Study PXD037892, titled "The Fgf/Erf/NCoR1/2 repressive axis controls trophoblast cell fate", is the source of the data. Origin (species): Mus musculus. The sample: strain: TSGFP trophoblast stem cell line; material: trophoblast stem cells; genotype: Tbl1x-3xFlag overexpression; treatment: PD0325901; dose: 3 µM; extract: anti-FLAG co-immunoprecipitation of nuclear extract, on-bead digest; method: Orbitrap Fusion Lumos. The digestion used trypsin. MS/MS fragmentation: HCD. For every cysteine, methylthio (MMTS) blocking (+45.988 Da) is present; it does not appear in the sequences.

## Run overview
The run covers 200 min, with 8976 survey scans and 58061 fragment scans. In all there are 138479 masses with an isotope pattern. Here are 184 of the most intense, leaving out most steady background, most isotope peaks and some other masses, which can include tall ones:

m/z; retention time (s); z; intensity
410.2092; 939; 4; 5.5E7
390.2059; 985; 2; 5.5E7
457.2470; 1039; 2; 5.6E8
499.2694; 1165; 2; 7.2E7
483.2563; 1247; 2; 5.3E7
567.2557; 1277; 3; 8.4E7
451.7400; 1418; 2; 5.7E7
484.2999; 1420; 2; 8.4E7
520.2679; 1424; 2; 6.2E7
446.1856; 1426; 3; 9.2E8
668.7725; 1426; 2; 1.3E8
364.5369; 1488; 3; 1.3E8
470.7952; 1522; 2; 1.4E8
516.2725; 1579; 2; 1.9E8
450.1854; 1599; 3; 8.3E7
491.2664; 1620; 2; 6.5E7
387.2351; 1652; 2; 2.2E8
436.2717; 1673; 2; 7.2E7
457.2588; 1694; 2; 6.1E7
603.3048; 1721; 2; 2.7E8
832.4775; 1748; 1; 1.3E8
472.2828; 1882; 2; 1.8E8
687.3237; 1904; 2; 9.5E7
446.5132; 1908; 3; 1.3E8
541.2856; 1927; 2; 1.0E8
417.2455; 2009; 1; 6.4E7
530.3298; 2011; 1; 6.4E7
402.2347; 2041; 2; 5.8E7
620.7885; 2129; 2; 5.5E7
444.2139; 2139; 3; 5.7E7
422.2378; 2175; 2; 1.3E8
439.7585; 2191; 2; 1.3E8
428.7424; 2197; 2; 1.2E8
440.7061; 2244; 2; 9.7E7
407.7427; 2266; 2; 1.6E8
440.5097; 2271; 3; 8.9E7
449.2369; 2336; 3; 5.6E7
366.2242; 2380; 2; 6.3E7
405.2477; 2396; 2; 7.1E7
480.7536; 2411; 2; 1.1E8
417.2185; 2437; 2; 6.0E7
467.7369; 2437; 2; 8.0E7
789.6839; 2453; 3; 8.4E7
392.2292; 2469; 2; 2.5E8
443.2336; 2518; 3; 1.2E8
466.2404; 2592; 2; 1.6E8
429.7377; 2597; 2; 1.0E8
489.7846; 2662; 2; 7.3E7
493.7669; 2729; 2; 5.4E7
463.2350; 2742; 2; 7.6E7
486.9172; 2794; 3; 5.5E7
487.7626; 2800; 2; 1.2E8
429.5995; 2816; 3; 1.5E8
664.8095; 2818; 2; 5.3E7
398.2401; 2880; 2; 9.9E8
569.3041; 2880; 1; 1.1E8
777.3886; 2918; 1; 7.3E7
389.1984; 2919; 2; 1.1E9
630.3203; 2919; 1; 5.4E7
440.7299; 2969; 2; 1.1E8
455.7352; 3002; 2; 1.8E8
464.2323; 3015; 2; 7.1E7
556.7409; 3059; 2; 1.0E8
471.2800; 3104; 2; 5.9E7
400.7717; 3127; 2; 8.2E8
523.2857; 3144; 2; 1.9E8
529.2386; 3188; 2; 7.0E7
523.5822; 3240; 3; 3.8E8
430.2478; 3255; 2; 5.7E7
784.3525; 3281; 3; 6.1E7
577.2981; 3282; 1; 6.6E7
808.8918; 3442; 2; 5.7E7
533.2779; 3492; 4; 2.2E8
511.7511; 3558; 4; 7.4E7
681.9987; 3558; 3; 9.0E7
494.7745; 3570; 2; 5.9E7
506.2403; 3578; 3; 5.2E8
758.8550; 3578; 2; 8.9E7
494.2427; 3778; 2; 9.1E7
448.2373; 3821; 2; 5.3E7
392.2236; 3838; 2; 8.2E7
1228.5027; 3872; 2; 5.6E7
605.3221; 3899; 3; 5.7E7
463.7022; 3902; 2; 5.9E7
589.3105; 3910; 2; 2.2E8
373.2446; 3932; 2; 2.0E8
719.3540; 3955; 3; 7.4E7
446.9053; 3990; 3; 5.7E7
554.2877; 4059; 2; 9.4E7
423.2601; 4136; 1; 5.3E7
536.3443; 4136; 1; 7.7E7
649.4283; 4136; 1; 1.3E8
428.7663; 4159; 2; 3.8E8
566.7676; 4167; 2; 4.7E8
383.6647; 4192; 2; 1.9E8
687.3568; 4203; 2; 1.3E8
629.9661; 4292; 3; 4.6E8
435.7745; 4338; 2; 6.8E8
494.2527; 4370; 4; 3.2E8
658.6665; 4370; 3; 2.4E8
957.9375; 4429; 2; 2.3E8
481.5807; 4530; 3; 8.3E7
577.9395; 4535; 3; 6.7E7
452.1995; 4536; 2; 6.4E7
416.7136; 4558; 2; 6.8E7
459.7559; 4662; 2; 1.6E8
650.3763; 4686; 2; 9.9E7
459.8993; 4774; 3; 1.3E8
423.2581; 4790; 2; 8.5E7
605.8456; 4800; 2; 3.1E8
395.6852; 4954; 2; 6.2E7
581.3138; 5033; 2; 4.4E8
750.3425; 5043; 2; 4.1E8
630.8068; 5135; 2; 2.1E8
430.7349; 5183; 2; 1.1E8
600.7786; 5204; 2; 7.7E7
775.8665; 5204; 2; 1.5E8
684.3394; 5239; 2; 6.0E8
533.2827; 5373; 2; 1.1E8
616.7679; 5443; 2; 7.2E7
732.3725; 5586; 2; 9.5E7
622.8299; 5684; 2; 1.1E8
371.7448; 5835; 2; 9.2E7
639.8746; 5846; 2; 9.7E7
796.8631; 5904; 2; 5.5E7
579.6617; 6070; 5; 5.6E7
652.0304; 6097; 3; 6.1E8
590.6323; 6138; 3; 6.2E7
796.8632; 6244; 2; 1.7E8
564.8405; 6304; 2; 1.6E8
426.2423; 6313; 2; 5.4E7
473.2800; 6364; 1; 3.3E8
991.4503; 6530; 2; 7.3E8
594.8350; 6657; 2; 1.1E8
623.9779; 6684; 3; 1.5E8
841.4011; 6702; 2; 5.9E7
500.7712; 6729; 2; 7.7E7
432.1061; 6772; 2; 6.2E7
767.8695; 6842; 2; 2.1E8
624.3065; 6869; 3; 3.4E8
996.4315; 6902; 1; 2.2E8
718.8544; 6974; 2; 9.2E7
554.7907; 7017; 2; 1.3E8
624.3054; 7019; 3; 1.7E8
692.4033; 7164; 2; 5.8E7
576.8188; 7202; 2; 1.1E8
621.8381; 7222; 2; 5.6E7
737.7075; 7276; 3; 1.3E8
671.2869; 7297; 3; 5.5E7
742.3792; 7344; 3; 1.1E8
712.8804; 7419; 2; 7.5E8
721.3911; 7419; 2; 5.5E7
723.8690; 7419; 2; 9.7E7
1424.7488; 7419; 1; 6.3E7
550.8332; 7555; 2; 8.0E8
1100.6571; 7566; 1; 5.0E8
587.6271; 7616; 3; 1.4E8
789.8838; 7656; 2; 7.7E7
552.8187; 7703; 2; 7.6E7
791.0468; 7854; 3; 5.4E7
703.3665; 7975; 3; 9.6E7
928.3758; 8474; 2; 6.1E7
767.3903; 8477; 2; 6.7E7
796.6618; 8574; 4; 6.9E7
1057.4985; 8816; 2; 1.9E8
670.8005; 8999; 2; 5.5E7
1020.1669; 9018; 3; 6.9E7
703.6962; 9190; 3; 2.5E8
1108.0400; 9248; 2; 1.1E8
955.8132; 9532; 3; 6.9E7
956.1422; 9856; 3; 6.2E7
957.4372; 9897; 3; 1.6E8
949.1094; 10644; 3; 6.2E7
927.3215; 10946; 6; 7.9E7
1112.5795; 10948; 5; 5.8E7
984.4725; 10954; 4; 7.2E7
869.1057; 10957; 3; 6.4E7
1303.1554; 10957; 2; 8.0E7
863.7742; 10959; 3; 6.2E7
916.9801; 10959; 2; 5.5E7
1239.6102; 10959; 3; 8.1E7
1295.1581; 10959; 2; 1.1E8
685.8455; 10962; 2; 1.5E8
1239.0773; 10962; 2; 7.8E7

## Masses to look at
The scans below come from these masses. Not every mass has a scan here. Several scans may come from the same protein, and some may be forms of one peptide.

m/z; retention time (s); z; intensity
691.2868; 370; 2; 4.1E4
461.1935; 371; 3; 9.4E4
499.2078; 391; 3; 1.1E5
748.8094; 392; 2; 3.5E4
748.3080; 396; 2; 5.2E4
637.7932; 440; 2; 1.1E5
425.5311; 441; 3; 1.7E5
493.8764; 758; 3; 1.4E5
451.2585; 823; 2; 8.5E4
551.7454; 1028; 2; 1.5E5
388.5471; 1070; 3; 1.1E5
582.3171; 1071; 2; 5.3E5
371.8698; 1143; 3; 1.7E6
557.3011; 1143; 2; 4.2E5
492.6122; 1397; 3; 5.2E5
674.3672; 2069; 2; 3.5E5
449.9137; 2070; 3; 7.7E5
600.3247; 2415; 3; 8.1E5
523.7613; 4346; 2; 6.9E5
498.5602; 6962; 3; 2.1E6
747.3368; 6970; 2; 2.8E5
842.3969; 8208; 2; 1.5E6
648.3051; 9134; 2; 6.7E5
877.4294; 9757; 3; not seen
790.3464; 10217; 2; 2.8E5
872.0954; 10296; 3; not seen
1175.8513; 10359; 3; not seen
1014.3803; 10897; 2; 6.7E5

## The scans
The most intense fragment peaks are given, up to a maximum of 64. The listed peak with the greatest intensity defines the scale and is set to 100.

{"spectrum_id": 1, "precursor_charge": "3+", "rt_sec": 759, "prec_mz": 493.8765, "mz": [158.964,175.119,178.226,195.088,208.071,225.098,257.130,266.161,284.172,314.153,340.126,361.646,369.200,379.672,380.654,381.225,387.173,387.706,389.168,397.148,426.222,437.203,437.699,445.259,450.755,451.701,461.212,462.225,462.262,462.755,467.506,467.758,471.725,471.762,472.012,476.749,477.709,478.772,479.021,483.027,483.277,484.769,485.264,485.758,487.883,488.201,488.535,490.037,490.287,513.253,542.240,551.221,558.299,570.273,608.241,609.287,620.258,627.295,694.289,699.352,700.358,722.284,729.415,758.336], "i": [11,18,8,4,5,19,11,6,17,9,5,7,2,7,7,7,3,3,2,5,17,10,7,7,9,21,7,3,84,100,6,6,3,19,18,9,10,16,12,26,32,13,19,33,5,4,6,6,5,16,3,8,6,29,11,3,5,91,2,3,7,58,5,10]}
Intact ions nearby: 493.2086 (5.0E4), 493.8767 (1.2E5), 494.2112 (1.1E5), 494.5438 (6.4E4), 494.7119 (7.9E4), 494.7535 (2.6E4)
Leading candidate: SHDGPGGNMGGSGGHR (0.99)
Interpreted peaks: [(175.119, "y1"), (225.098, "b2"), (257.130, "y5²⁺"), (314.153, "y7²⁺"), (340.126, "b3"), (361.646, "b8²⁺"), (369.200, "y3"), (379.672, "y8²⁺"), (397.148, "b4"), (426.222, "y4"), (488.201, "prec-NH3³⁺"), (488.535, "prec-NH3³⁺+i"), (513.253, "y5"), (542.240, "y12²⁺"), (551.221, "b6"), (570.273, "y6"), (608.241, "b7"), (609.287, "y7-H2O"), (627.295, "y7"), (694.289, "a8"), (722.284, "b8"), (758.336, "y8")]

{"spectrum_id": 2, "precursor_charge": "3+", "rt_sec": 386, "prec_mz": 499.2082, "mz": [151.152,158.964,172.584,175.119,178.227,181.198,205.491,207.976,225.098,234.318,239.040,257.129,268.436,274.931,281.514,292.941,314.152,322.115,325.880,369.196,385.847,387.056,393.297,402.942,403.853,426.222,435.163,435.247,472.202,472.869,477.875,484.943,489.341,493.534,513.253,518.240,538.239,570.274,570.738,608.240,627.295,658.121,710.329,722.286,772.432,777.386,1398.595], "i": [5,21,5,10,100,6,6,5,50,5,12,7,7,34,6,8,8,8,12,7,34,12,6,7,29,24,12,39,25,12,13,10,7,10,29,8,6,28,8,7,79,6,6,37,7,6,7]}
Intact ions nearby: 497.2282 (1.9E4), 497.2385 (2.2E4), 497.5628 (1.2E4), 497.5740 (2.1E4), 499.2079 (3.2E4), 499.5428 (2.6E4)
Against scan 1, this peptide measures about 16.00 Da heavier. The peaks in common include that scan's y1, y3, y4, y5, y5²⁺, y6, y7 and y7²⁺.
Leading candidate: SHDGPGGNM[+15.9949]GGSGGHR (0.99)
Interpreted peaks: [(175.119, "y1"), (225.098, "b2"), (257.129, "y5²⁺"), (314.152, "y7²⁺"), (322.115, "b3-H2O"), (369.196, "y3"), (426.222, "y4"), (435.163, "b9²⁺"), (477.875, "prec-CH4SO³⁺"), (493.534, "prec-NH3³⁺"), (513.253, "y5"), (570.274, "y6"), (608.240, "b7"), (627.295, "y7"), (710.329, "y8-CH4SO"), (722.286, "b8")]

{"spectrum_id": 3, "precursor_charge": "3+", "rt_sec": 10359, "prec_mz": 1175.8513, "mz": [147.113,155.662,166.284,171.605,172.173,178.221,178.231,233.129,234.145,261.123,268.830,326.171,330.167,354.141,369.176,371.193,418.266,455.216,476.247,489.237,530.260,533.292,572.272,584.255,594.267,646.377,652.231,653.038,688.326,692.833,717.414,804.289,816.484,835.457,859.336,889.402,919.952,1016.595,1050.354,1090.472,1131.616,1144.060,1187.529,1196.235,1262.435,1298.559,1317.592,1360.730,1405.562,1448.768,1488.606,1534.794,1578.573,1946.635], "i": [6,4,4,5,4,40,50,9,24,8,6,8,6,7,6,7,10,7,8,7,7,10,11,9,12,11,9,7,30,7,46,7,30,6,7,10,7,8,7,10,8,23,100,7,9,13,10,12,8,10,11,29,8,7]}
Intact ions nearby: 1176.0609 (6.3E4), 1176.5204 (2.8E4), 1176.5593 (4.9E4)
Leading candidate: LIPLDEECAMDETPYVETLEPGGSGGSPDGAGGSK via the M+1 peak (0.60); else other (0.40)
Interpreted peaks: [(147.113, "y1"), (234.145, "y2"), (326.171, "int PLD"), (330.167, "int VET"), (455.216, "int PLDE"), (476.247, "y6"), (489.237, "int PYVE"), (584.255, "int PLDEE"), (594.267, "y15²⁺"), (688.326, "y8"), (889.402, "y11"), (1090.472, "y14"), (1187.529, "y15"), (1298.559, "y16-H2O"), (1405.562, "b12"), (1488.606, "b13-H2O")]

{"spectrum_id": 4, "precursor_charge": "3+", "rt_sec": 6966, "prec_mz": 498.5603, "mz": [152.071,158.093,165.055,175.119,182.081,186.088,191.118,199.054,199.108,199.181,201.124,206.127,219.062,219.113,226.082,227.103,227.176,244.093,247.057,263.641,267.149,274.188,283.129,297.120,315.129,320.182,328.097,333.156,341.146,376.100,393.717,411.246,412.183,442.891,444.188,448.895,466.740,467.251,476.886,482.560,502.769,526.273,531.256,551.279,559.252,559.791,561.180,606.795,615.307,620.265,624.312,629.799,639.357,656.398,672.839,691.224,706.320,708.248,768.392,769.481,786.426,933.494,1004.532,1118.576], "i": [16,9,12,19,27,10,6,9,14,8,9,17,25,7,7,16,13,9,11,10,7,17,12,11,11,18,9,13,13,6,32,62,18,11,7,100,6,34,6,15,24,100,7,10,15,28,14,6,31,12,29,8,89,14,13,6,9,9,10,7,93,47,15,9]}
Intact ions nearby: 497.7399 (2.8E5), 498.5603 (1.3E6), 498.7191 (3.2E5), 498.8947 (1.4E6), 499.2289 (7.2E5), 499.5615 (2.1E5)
Leading candidate: CPENAFFLDHVR (0.99)
Interpreted peaks: [(158.093, "y1-NH3"), (175.119, "y1"), (186.088, "int NA"), (191.118, "int AF-CO"), (199.108, "int PE-CO"), (206.127, "y3²⁺"), (219.062, "a2"), (219.113, "int AF"), (226.082, "int EN-H2O"), (227.103, "int PE"), (244.093, "int EN"), (247.057, "b2"), (263.641, "y4²⁺"), (274.188, "y2"), (297.120, "int ENA-H2O"), (315.129, "int ENA"), (320.182, "y5²⁺"), (333.156, "int NAF"), (341.146, "int PEN"), (376.100, "b3"), (393.717, "y6²⁺"), (411.246, "y3"), (412.183, "int PENA"), (448.895, "y11³⁺"), (467.251, "y7²⁺"), (502.769, "y8²⁺"), (526.273, "y4"), (551.279, "y9-NH3²⁺"), (559.252, "int PENAF"), (559.791, "y9²⁺"), (561.180, "b5"), (615.307, "y10-H2O²⁺"), (624.312, "y10²⁺"), (639.357, "y5"), (672.839, "y11²⁺"), (691.224, "b6-NH3"), (706.320, "int PENAFF"), (708.248, "b6"), (786.426, "y6"), (933.494, "y7"), (1004.532, "y8"), (1118.576, "y9")]

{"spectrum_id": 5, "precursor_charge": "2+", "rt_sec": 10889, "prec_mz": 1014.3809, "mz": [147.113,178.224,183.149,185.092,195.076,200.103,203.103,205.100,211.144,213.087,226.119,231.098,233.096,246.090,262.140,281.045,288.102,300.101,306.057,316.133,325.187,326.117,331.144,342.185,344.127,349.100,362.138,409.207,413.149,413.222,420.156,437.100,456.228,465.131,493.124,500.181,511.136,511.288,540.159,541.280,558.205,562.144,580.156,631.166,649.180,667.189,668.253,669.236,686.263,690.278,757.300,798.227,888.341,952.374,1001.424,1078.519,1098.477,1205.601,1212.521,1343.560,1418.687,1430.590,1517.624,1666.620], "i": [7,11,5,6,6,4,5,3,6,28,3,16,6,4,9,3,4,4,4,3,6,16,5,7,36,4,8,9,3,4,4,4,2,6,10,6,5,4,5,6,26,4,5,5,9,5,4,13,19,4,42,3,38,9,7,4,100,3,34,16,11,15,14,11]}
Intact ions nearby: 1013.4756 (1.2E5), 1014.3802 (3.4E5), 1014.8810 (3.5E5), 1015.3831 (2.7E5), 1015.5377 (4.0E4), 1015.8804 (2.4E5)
Leading candidate: ETMCSSMNPIMAQCFDK (0.99)
Interpreted peaks: [(147.113, "y1"), (183.149, "int PI-CO"), (200.103, "int AQ"), (203.103, "a2"), (205.100, "int TM-CO"), (211.144, "int PI"), (213.087, "b2-H2O"), (231.098, "b2"), (233.096, "int TM"), (246.090, "int MN"), (262.140, "y2"), (281.045, "int MC"), (325.187, "int NPI"), (331.144, "int MAQ"), (342.185, "int PIM"), (344.127, "b3-H2O"), (349.100, "int AQC"), (362.138, "b3"), (409.207, "y3"), (413.222, "int PIMA"), (420.156, "int SSMN"), (456.228, "int MNPI"), (493.124, "b4-H2O"), (511.136, "b4"), (540.159, "int QCFD"), (541.280, "int PIMAQ"), (558.205, "y4"), (580.156, "b5-H2O"), (667.189, "b6-H2O"), (668.253, "y5-H2O"), (669.236, "y5-NH3"), (686.263, "y5"), (690.278, "int PIMAQC"), (757.300, "y6"), (798.227, "b7-H2O"), (888.341, "y7"), (1001.424, "y8"), (1098.477, "y9"), (1212.521, "y10"), (1343.560, "y11"), (1430.590, "y12"), (1517.624, "y13"), (1666.620, "y14")]

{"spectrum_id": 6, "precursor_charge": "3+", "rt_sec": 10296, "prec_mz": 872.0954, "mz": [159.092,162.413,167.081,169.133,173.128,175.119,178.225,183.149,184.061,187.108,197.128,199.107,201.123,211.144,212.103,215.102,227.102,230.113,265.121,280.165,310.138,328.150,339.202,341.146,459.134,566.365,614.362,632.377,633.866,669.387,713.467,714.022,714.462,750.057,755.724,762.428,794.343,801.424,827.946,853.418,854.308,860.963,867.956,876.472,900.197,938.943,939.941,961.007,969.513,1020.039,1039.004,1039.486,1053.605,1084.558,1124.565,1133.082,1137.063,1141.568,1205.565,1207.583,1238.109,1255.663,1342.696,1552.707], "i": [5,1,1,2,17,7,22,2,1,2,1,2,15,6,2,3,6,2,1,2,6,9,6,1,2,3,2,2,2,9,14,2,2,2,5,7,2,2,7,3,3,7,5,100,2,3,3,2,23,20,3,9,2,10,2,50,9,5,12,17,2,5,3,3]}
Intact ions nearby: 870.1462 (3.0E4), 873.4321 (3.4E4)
Leading candidate: SLCPETWPMWAGRPQDGVAVLVR (0.99)
Interpreted peaks: [(159.092, "W immonium"), (173.128, "a2"), (175.119, "y1"), (199.107, "int PE-CO"), (201.123, "b2"), (227.102, "int PE"), (310.138, "int PET-H2O"), (328.150, "int PET"), (341.146, "int PQD"), (633.866, "y12²⁺"), (669.387, "y13²⁺"), (713.467, "y7"), (755.724, "y20³⁺"), (762.428, "y14²⁺"), (827.946, "y15²⁺"), (867.956, "y16-NH3²⁺"), (876.472, "y16²⁺"), (961.007, "y17-NH3²⁺"), (969.513, "y17²⁺"), (1020.039, "y18²⁺"), (1053.605, "y10"), (1084.558, "y19²⁺"), (1124.565, "y20-NH3²⁺"), (1133.082, "y20²⁺"), (1207.583, "y21²⁺")]

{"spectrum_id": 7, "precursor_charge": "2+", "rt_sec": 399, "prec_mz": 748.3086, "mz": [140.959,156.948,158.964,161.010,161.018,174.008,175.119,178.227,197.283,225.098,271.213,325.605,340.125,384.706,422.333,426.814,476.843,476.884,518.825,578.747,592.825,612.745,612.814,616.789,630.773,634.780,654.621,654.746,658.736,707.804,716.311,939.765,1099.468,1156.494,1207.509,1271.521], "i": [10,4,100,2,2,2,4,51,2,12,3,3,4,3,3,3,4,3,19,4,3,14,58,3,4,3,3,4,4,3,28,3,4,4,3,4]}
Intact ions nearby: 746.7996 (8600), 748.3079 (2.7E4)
Relative to scan 1, this peptide measures about 15.99 Da heavier. The peaks in common include scan 1's b2, b3 and y1.
Leading candidate: SHDGPGGNM[+15.9949]GGSGGHR (0.90)
Interpreted peaks: [(175.119, "y1"), (225.098, "b2"), (340.125, "b3"), (578.747, "y13²⁺"), (716.311, "prec-CH4SO²⁺"), (1099.468, "y12"), (1156.494, "y13"), (1271.521, "y14")]

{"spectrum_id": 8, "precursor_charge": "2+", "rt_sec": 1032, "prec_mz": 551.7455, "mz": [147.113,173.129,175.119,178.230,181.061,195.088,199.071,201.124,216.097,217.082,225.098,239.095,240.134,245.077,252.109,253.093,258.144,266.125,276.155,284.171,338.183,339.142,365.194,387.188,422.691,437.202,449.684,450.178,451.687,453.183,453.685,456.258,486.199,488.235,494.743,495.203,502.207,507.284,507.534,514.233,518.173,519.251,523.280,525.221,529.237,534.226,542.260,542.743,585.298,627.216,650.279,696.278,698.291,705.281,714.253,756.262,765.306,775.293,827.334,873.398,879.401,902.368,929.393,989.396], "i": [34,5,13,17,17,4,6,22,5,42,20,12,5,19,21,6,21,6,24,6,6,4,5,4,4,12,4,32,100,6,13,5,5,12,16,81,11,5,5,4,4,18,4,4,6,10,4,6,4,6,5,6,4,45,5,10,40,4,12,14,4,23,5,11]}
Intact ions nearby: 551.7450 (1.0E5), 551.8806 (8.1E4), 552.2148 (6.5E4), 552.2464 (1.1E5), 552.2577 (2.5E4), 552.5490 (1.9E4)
Leading candidate: LSHDNMEEK (0.99)
Interpreted peaks: [(147.113, "y1"), (173.129, "a2"), (201.124, "b2"), (225.098, "int SH"), (253.093, "int HD"), (258.144, "y2-H2O"), (276.155, "y2"), (338.183, "b3"), (387.188, "y3-H2O"), (451.687, "y7²⁺"), (486.199, "y8-H2O²⁺"), (495.203, "y8²⁺"), (542.743, "prec-H2O²⁺"), (650.279, "y5"), (698.291, "b6"), (765.306, "y6"), (827.334, "b7"), (902.368, "y7"), (989.396, "y8")]

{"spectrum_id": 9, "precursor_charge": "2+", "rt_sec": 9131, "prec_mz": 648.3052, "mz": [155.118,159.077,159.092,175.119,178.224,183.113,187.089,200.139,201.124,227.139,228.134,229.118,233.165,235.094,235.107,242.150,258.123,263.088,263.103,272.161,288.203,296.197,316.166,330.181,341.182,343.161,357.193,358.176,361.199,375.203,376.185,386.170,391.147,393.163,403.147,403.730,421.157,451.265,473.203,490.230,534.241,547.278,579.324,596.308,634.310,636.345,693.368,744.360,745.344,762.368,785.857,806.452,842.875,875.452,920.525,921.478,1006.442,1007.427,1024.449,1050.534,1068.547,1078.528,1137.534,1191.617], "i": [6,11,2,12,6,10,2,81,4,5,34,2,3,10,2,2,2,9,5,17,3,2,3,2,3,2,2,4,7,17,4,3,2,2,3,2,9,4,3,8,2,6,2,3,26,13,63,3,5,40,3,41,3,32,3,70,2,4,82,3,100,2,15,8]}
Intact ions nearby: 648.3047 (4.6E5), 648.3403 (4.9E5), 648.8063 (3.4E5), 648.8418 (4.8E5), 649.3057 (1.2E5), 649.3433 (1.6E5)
Leading candidate: SAICIQSWWR (0.99)
Interpreted peaks: [(159.077, "b2"), (159.092, "W immonium"), (175.119, "y1"), (272.161, "b3"), (361.199, "y2"), (391.147, "int CIQ"), (393.163, "a4"), (403.147, "b4-H2O"), (421.157, "b4"), (534.241, "b5"), (547.278, "y3"), (634.310, "y4"), (744.360, "y5-H2O"), (745.344, "y5-NH3"), (762.368, "y5"), (875.452, "y6"), (1006.442, "y7-H2O"), (1007.427, "y7-NH3"), (1024.449, "y7"), (1137.534, "y8")]

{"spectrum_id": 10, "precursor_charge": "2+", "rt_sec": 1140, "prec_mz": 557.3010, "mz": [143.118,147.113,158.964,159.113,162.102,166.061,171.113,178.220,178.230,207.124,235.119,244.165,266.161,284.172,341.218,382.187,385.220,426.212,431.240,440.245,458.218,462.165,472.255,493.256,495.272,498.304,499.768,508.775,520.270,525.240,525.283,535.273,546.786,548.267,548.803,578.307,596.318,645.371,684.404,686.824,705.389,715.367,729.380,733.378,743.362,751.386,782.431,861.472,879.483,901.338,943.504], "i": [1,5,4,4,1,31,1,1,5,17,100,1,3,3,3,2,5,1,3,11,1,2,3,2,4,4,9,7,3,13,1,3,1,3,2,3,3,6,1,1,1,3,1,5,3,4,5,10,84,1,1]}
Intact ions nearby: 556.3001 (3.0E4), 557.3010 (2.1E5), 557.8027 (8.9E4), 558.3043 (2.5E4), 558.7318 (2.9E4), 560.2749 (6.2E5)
Leading candidate: PHPHFLTHK (0.99)
Interpreted peaks: [(147.113, "y1"), (207.124, "a2"), (235.119, "b2"), (266.161, "y2-H2O"), (284.172, "y2"), (382.187, "int PHF"), (385.220, "y3"), (431.240, "y7-H2O²⁺"), (440.245, "y7²⁺"), (495.272, "int PHFL"), (498.304, "y4"), (499.768, "y8-H2O²⁺"), (508.775, "y8²⁺"), (596.318, "int PHFLT"), (645.371, "y5"), (729.380, "b6"), (733.378, "int PHFLTH"), (782.431, "y6"), (861.472, "y7-H2O"), (879.483, "y7")]

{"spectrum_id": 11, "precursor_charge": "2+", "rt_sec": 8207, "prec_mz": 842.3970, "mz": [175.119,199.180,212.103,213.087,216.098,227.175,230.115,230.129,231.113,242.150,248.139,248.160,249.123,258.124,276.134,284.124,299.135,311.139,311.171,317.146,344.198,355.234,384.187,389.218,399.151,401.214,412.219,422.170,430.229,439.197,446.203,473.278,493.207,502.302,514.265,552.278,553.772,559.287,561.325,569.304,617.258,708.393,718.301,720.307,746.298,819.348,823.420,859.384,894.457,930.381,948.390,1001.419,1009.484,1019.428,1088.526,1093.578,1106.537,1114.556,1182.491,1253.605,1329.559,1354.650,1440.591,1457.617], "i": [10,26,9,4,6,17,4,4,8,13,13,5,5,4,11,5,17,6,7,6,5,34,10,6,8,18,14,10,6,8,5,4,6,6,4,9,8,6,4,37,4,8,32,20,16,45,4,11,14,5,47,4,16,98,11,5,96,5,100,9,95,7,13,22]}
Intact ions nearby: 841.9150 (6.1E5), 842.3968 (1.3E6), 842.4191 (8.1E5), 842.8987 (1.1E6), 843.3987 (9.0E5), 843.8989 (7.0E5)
Leading candidate: LLQFYAETCPAPER (0.99)
Interpreted peaks: [(175.119, "y1"), (199.180, "a2"), (227.175, "b2"), (242.150, "int LQ"), (248.139, "int QF-CO"), (276.134, "int QF"), (311.139, "int FY"), (355.234, "b3"), (384.187, "y3-NH3"), (389.218, "int LQF"), (401.214, "y3"), (439.197, "int QFY"), (502.302, "b4"), (552.278, "y5-NH3"), (569.304, "y5"), (718.301, "y6"), (720.307, "y12-H2O²⁺"), (819.348, "y7"), (930.381, "y8-H2O"), (948.390, "y8"), (1001.419, "y9-H2O"), (1019.428, "y9"), (1182.491, "y10"), (1329.559, "y11"), (1440.591, "y12-NH3"), (1457.617, "y12")]

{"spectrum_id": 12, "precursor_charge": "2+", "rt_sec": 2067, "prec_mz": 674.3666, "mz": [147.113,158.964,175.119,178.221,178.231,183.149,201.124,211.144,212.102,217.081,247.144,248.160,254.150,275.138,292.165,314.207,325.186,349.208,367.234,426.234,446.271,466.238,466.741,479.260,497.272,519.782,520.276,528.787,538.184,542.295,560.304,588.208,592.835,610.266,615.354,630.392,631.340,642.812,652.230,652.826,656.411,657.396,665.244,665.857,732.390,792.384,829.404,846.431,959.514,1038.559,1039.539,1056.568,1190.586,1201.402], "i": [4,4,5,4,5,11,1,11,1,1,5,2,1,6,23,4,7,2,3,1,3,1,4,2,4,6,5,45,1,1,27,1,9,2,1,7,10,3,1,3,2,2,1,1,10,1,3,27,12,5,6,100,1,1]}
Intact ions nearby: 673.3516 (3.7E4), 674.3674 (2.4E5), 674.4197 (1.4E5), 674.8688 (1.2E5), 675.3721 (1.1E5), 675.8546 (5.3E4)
Leading candidate: YKPLNTAPNTTK (0.99)
Interpreted peaks: [(147.113, "y1"), (183.149, "int PL-CO"), (211.144, "int PL"), (212.102, "int PN"), (248.160, "y2"), (275.138, "b2-NH3"), (292.165, "b2"), (325.186, "int PLN"), (349.208, "y3"), (426.234, "int PLNT"), (497.272, "int PLNTA"), (519.782, "y10-H2O²⁺"), (520.276, "y10-NH3²⁺"), (528.787, "y10²⁺"), (542.295, "y5-H2O"), (560.304, "y5"), (592.835, "y11²⁺"), (631.340, "y6"), (665.857, "prec-NH3²⁺"), (732.390, "y7"), (829.404, "y8-NH3"), (846.431, "y8"), (959.514, "y9"), (1038.559, "y10-H2O"), (1039.539, "y10-NH3"), (1056.568, "y10")]

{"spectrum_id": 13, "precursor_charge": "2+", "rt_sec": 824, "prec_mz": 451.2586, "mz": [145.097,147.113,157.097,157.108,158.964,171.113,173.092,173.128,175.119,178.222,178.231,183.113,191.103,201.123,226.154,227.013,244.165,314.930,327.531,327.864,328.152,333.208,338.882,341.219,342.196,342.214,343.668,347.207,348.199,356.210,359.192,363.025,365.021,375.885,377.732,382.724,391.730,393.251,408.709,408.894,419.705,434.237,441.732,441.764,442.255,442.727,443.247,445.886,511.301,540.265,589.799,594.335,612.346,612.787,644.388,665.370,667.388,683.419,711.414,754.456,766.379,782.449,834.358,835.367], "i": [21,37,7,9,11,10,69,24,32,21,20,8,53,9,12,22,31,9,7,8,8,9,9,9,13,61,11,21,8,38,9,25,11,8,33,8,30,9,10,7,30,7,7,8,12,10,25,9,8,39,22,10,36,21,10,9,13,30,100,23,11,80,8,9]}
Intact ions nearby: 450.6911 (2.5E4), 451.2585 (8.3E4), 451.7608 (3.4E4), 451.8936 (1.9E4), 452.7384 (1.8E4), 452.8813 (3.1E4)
Leading candidate: KRPETVAT (0.85); else other (0.15)
Interpreted peaks: [(173.092, "y2-H2O"), (191.103, "y2"), (328.152, "int PET"), (347.207, "b6-H2O²⁺"), (356.210, "b6²⁺"), (382.724, "b7-H2O²⁺"), (391.730, "b7²⁺"), (442.255, "prec-H2O²⁺"), (511.301, "b4"), (594.335, "b5-H2O"), (612.346, "b5"), (683.419, "a6"), (711.414, "b6"), (754.456, "a7"), (782.449, "b7")]

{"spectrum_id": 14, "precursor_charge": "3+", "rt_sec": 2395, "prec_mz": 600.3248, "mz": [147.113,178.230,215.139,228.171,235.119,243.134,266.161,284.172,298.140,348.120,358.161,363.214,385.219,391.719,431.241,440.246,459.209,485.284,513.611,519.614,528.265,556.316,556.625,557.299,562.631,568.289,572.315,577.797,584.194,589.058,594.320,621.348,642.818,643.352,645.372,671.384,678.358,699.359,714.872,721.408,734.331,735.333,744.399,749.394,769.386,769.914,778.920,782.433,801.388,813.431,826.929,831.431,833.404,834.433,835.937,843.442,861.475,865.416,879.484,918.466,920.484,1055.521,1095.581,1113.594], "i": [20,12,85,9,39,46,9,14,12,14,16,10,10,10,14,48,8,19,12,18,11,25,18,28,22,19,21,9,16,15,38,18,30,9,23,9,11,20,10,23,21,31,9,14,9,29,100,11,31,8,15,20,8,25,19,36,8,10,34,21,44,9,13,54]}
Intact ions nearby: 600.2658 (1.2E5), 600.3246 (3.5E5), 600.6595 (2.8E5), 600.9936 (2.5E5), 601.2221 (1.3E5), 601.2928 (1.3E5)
Against scan 10, this peptide measures about 685.37 Da heavier. The peaks in common include scan 10's y1, y2, y3, y5, y6, y7 and y7²⁺. Shifted by that mass: that scan's b2 to 920.484 (b8 here).
Leading candidate: LEDTVKPHPHFLTHK (0.99)
Interpreted peaks: [(147.113, "y1"), (215.139, "a2"), (228.171, "int VK"), (235.119, "int PH"), (243.134, "b2"), (266.161, "y2-H2O"), (284.172, "y2"), (358.161, "b3"), (363.214, "int KPH"), (385.219, "y3"), (391.719, "y6²⁺"), (431.241, "y7-H2O²⁺"), (440.246, "y7²⁺"), (459.209, "b4"), (519.614, "y13³⁺"), (557.299, "y9²⁺"), (562.631, "y14³⁺"), (577.797, "b10²⁺"), (594.320, "prec-H2O³⁺"), (621.348, "y10²⁺"), (642.818, "b11-NH3²⁺"), (645.372, "y5"), (699.359, "b12-NH3²⁺"), (721.408, "y12²⁺"), (749.394, "b13-H2O²⁺"), (769.914, "y13-H2O²⁺"), (778.920, "y13²⁺"), (782.433, "y6"), (826.929, "b14²⁺"), (834.433, "y14-H2O²⁺"), (843.442, "y14²⁺"), (861.475, "y7-H2O"), (879.484, "y7"), (920.484, "b8"), (1095.581, "y9-H2O"), (1113.594, "y9")]

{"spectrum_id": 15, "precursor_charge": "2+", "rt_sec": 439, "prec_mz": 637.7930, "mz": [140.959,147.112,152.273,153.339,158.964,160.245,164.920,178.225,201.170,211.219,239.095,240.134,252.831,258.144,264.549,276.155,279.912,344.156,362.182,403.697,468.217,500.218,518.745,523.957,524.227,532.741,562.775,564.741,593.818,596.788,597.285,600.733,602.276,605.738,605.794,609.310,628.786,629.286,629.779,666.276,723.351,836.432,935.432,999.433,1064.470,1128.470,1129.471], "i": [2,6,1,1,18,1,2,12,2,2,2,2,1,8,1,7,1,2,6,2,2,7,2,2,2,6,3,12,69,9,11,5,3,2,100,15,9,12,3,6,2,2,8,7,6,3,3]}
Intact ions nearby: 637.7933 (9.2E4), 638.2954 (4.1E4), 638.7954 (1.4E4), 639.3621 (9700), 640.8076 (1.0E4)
Relative to scan 8, the neutral mass is about 172.10 Da heavier. Shared peaks include scan 8's y1 and y2. Shifted by that mass: that scan's b7 to 999.433 (b8 here).
Leading candidate: RLSHDNM[+15.9949]EEK (0.90)
Interpreted peaks: [(147.112, "y1"), (258.144, "y2-H2O"), (276.155, "y2"), (362.182, "b6²⁺"), (500.218, "b8²⁺"), (564.741, "b9²⁺"), (602.276, "y5-CH4SO"), (605.794, "prec-CH4SO²⁺"), (609.310, "b5"), (628.786, "prec-H2O²⁺"), (629.286, "prec-NH3²⁺"), (666.276, "y5"), (723.351, "b6"), (935.432, "b8-CH4SO"), (999.433, "b8"), (1064.470, "b9-CH4SO"), (1128.470, "b9"), (1129.471, "b9+i")]

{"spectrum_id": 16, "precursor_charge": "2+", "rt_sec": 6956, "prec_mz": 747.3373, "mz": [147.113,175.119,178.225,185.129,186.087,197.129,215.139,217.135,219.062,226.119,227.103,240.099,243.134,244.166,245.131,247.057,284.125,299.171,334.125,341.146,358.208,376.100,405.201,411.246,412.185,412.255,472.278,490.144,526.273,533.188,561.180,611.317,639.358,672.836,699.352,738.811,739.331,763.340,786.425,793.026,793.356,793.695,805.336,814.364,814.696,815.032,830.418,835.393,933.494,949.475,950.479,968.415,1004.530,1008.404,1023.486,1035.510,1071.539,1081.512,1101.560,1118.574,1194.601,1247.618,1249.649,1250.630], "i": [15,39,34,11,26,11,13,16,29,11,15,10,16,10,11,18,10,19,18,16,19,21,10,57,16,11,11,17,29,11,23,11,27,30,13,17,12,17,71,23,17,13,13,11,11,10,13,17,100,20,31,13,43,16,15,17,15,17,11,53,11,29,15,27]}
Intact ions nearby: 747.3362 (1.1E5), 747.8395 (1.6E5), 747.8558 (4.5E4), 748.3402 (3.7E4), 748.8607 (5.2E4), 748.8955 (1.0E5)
Same neutral mass as scan 4, in a different charge state and at about the same time. Recurring here: that scan's y3, y4, y5, y6, y7, y8, y9 and y11²⁺.
Leading candidate: CPENAFFLDHVR (0.99)
Interpreted peaks: [(175.119, "y1"), (186.087, "int NA"), (219.062, "a2"), (227.103, "int PE"), (247.057, "b2"), (341.146, "int PEN"), (376.100, "b3"), (411.246, "y3"), (412.185, "int PENA"), (490.144, "b4"), (526.273, "y4"), (533.188, "a5"), (561.180, "b5"), (639.358, "y5"), (672.836, "y11²⁺"), (786.425, "y6"), (933.494, "y7"), (1004.530, "y8"), (1118.574, "y9"), (1247.618, "y10")]

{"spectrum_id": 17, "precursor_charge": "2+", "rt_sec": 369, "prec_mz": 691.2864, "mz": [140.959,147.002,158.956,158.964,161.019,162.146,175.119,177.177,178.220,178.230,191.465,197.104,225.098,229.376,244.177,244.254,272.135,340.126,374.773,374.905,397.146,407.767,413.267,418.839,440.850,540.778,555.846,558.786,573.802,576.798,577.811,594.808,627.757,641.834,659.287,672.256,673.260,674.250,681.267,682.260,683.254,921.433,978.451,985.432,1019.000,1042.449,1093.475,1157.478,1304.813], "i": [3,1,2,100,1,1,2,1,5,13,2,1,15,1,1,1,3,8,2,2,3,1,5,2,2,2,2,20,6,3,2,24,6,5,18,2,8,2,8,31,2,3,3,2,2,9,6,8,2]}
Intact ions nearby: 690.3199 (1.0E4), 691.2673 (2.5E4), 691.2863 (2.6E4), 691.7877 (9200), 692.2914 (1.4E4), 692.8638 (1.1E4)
Leading candidate: SHDGPGGNM[+15.9949]GSGHR (0.90)
Interpreted peaks: [(175.119, "y1"), (197.104, "a2"), (225.098, "b2"), (340.126, "b3"), (397.146, "b4"), (659.287, "prec-CH4SO²⁺"), (921.433, "y10-CH4SO"), (978.451, "y11-CH4SO"), (985.432, "y10"), (1042.449, "y11"), (1093.475, "y12-CH4SO"), (1157.478, "y12")]

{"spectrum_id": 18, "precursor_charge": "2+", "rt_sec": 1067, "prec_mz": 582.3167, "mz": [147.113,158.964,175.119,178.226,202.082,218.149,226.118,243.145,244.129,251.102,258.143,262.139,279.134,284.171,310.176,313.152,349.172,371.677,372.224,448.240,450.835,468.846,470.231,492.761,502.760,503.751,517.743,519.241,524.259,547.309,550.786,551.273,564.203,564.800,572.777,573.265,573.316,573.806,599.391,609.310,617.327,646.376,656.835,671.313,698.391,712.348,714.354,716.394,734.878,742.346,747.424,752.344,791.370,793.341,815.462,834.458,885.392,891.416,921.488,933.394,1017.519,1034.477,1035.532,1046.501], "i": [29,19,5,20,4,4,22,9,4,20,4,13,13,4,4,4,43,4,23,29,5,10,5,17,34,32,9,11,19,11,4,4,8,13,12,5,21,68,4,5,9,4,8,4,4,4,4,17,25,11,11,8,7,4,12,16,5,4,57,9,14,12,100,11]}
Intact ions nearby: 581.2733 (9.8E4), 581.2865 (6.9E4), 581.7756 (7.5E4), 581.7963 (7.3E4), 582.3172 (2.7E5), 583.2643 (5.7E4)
Leading candidate: KNSSTVVVSDK (0.99)
Interpreted peaks: [(147.113, "y1"), (202.082, "int NS"), (226.118, "b2-NH3"), (243.145, "b2"), (244.129, "y2-H2O"), (262.139, "y2"), (313.152, "b3-NH3"), (349.172, "y3"), (448.240, "y4"), (547.309, "y5"), (573.316, "prec-H2O²⁺"), (573.806, "prec-NH3²⁺"), (617.327, "b6"), (646.376, "y6"), (716.394, "b7"), (747.424, "y7"), (815.462, "b8"), (834.458, "y8"), (921.488, "y9"), (1017.519, "b10"), (1035.532, "y10")]

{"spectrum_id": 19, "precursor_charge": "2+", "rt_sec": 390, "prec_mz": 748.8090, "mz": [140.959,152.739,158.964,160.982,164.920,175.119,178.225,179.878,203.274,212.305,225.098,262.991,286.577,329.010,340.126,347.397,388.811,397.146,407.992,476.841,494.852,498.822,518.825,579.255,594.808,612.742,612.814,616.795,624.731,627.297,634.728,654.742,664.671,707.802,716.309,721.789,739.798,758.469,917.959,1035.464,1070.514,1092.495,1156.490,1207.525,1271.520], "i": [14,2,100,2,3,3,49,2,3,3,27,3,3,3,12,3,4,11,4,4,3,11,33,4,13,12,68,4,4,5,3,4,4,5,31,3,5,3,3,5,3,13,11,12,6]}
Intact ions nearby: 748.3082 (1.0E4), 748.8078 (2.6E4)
Leading candidate: SHDGPGGNM[+15.9949]GGSGGHR via the M+1 peak (0.55); else SHDGP[+15.9949]GGNMGGSGGHR via the M+1 peak (0.20); else other (0.25)
The fragments leave the site open.
Interpreted peaks under the best match: [(175.119, "y1"), (225.098, "b2"), (340.126, "b3"), (397.146, "b4"), (627.297, "y7"), (716.309, "prec-CH4SO²⁺"), (739.798, "prec-NH3²⁺"), (1092.495, "y13-CH4SO"), (1156.490, "y13"), (1207.525, "y14-CH4SO"), (1271.520, "y14")]

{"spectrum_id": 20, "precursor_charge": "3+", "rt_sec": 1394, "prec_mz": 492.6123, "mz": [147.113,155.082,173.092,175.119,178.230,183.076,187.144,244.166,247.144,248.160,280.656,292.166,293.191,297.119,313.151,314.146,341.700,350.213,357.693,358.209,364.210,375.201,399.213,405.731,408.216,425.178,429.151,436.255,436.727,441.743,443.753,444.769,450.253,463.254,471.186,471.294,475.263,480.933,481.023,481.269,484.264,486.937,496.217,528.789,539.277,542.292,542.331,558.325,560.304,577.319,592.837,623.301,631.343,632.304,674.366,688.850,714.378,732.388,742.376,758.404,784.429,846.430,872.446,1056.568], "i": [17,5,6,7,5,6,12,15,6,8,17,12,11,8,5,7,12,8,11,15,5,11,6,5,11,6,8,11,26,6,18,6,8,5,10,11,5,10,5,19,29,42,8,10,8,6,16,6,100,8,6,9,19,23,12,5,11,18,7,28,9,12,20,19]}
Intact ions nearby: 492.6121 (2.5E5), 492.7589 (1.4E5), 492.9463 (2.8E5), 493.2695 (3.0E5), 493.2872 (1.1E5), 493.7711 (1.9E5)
Compared with scan 12, this peptide measures about 128.10 Da heavier. Shared peaks include that scan's y2, y5, y6, y7, y8, y10, y10²⁺ and y11²⁺.
Leading candidate: KYKPLNTAPNTTK (0.99)
Interpreted peaks: [(147.113, "y1"), (155.082, "int TA-H2O"), (173.092, "int TA"), (248.160, "y2"), (280.656, "y5²⁺"), (292.166, "b2"), (313.151, "int PNT"), (357.693, "y7-H2O²⁺"), (364.210, "b6-NH3²⁺"), (450.253, "b8-NH3²⁺"), (463.254, "y4"), (486.937, "prec-NH3³⁺"), (528.789, "y10²⁺"), (542.292, "y5-H2O"), (560.304, "y5"), (592.837, "y11²⁺"), (631.343, "y6"), (674.366, "y12²⁺"), (714.378, "y7-H2O"), (732.388, "y7"), (846.430, "y8"), (1056.568, "y10")]

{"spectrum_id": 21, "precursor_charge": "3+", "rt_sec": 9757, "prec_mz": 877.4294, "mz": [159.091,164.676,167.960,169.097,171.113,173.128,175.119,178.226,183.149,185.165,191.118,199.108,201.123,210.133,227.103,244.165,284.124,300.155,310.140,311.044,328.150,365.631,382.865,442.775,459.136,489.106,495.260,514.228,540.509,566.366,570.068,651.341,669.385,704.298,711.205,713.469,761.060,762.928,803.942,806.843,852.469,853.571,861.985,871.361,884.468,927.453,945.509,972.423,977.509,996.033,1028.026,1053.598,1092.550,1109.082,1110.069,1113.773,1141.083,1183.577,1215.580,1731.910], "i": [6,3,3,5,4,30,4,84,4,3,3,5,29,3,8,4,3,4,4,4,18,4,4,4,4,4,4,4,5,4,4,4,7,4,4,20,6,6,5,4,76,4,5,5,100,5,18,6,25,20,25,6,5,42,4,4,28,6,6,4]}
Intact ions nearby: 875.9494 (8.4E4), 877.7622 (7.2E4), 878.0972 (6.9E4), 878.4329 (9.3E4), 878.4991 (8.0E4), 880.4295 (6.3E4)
Compared with scan 6, this peptide measures about 16.00 Da heavier. Shared peaks include scan 6's b2, y1, y7, y10 and y13²⁺. Shifted by that mass, divided by the ion's charge: scan 6's y16²⁺ to 884.468, y17²⁺ to 977.509, y18²⁺ to 1028.026, y19²⁺ to 1092.550, y20²⁺ to 1141.083.
Leading candidate: SLCPETWPM[+15.9949]WAGRPQDGVAVLVR (0.90)
Interpreted peaks: [(159.091, "W immonium"), (173.128, "a2"), (175.119, "y1"), (201.123, "b2"), (310.140, "int PET-H2O"), (328.150, "int PET"), (514.228, "int PETW"), (669.385, "y13²⁺"), (713.469, "y7"), (761.060, "y20³⁺"), (852.469, "y16-CH4SO²⁺"), (884.468, "y16²⁺"), (945.509, "y17-CH4SO²⁺"), (977.509, "y17²⁺"), (996.033, "y18-CH4SO²⁺"), (1028.026, "y18²⁺"), (1053.598, "y10"), (1092.550, "y19²⁺"), (1109.082, "y20-CH4SO²⁺"), (1141.083, "y20²⁺"), (1183.577, "y21-CH4SO²⁺"), (1215.580, "y21²⁺")]

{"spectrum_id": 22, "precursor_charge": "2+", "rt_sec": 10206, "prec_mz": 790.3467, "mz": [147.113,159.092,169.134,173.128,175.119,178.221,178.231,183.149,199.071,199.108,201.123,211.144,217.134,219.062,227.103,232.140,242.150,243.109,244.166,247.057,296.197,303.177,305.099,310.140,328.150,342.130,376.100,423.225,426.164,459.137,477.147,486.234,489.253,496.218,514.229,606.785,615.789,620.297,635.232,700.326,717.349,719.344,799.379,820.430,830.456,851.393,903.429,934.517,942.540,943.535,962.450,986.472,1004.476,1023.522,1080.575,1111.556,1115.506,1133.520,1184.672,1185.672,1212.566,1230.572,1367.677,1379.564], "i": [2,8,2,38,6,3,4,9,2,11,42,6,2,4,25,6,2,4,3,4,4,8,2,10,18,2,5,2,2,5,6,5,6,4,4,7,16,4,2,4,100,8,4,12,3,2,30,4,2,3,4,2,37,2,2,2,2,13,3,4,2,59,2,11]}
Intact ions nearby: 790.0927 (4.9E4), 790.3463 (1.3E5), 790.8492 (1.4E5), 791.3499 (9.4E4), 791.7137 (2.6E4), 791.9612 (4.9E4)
Against scan 6, the neutral mass is about 1034.59 Da lighter. Shared peaks include scan 6's b2 and y1. Shifted by that mass, divided by the ion's charge: scan 6's y20²⁺ to 615.789 (y10²⁺ here).
Leading candidate: SLCPETWPMWAGR (0.99)
Interpreted peaks: [(159.092, "W immonium"), (173.128, "a2"), (175.119, "y1"), (199.108, "int PE-CO"), (201.123, "b2"), (219.062, "int CP-CO"), (227.103, "int PE"), (232.140, "y2"), (247.057, "int CP"), (303.177, "y3"), (310.140, "int PET-H2O"), (328.150, "int PET"), (376.100, "int CPE"), (477.147, "int CPET"), (489.253, "y4"), (514.229, "int PETW"), (606.785, "y10-H2O²⁺"), (615.789, "y10²⁺"), (620.297, "y5"), (700.326, "y6-NH3"), (717.349, "y6"), (903.429, "y7"), (986.472, "y8-H2O"), (1004.476, "y8"), (1115.506, "y9-H2O"), (1133.520, "y9"), (1212.566, "y10-H2O"), (1230.572, "y10"), (1379.564, "y11")]

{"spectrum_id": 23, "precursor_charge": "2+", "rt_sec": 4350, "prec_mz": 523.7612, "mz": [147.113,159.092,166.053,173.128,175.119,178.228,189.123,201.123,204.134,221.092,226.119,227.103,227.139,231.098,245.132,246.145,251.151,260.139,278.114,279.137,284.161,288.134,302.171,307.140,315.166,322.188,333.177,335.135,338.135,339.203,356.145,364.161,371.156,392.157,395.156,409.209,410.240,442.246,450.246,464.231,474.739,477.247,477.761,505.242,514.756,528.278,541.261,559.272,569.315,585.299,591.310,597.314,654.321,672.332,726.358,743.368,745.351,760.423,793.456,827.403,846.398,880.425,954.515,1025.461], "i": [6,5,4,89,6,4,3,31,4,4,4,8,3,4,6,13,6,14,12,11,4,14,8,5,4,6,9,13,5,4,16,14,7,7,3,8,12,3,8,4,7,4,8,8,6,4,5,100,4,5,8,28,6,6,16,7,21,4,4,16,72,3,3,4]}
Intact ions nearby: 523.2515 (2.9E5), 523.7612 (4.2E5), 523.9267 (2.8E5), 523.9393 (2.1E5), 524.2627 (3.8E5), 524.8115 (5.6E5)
Leading candidate: TVTWPEEGK (0.99)
Interpreted peaks: [(147.113, "y1"), (159.092, "W immonium"), (173.128, "a2"), (201.123, "b2"), (204.134, "y2"), (227.103, "int PE"), (260.139, "int TW-CO"), (284.161, "b3-H2O"), (288.134, "int TW"), (302.171, "b3"), (315.166, "y3-H2O"), (333.177, "y3"), (338.135, "int PEE-H2O"), (356.145, "int PEE"), (464.231, "y8-H2O²⁺"), (514.756, "prec-H2O²⁺"), (541.261, "y5-H2O"), (559.272, "y5"), (585.299, "b5"), (745.351, "y6"), (846.398, "y7")]

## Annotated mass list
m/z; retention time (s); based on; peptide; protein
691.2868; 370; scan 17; SHDGPGGNM[+15.9949]GSGHR; Ppp1r10
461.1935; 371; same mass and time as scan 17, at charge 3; SHDGPGGNM[+15.9949]GSGHR; Ppp1r10
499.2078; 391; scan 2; SHDGPGGNM[+15.9949]GGSGGHR; Ppp1r10
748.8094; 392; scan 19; SHDGPGGNM[+15.9949]GGSGGHR via the M+1 peak (uncertain); Ppp1r10, if the peptide is right
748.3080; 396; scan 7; SHDGPGGNM[+15.9949]GGSGGHR; Ppp1r10
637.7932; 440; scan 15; RLSHDNM[+15.9949]EEK; Ppp1r10
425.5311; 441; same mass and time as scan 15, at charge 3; RLSHDNM[+15.9949]EEK; Ppp1r10
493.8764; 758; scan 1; SHDGPGGNMGGSGGHR; Ppp1r10
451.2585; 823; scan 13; KRPETVAT; Myo1c
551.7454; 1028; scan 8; LSHDNMEEK; Ppp1r10
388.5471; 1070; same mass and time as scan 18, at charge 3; KNSSTVVVSDK; Ppp1r10
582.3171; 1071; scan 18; KNSSTVVVSDK; Ppp1r10
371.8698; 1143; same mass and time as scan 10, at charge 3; PHPHFLTHK; Myo1c
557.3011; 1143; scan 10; PHPHFLTHK; Myo1c
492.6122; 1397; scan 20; KYKPLNTAPNTTK; Ppp1r10
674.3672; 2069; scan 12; YKPLNTAPNTTK; Ppp1r10
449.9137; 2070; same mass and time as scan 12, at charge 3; YKPLNTAPNTTK; Ppp1r10
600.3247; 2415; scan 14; LEDTVKPHPHFLTHK; Myo1c
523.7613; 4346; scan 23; TVTWPEEGK; Ppp1r10
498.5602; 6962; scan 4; CPENAFFLDHVR; Myo1c
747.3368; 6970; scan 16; CPENAFFLDHVR; Myo1c
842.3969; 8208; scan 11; LLQFYAETCPAPER; Myo1c
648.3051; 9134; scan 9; SAICIQSWWR; Myo1c
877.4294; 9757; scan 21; SLCPETWPM[+15.9949]WAGRPQDGVAVLVR; Myo1c
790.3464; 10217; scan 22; SLCPETWPMWAGR; Myo1c
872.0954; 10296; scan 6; SLCPETWPMWAGRPQDGVAVLVR; Myo1c
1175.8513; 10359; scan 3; LIPLDEECAMDETPYVETLEPGGSGGSPDGAGGSK via the M+1 peak (uncertain); Ppp1r10, if the peptide is right
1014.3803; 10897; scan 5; ETMCSSMNPIMAQCFDK; Myo1c

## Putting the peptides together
- Scans 1, 2, 7, 8, 12, 15, 17, 18, 20 and 23: 8 peptides of Serine/threonine-protein phosphatase 1 regulatory subunit 10 (Ppp1r10, Q80W00). These scans cover residues 225-235, 262-274, 398-406, 449-458 and 767-796 of its 888 residues. Scans 3 and 19 may belong here too.
- Scans 4, 5, 6, 9, 10, 11, 13, 14, 16, 21 and 22: 9 peptides of Unconventional myosin-Ic (Myo1c, Q9WTI7). These scans cover residues 153-166, 513-527, 572-588, 595-602, 677-699, 760-769 and 802-813 of its 1063 residues.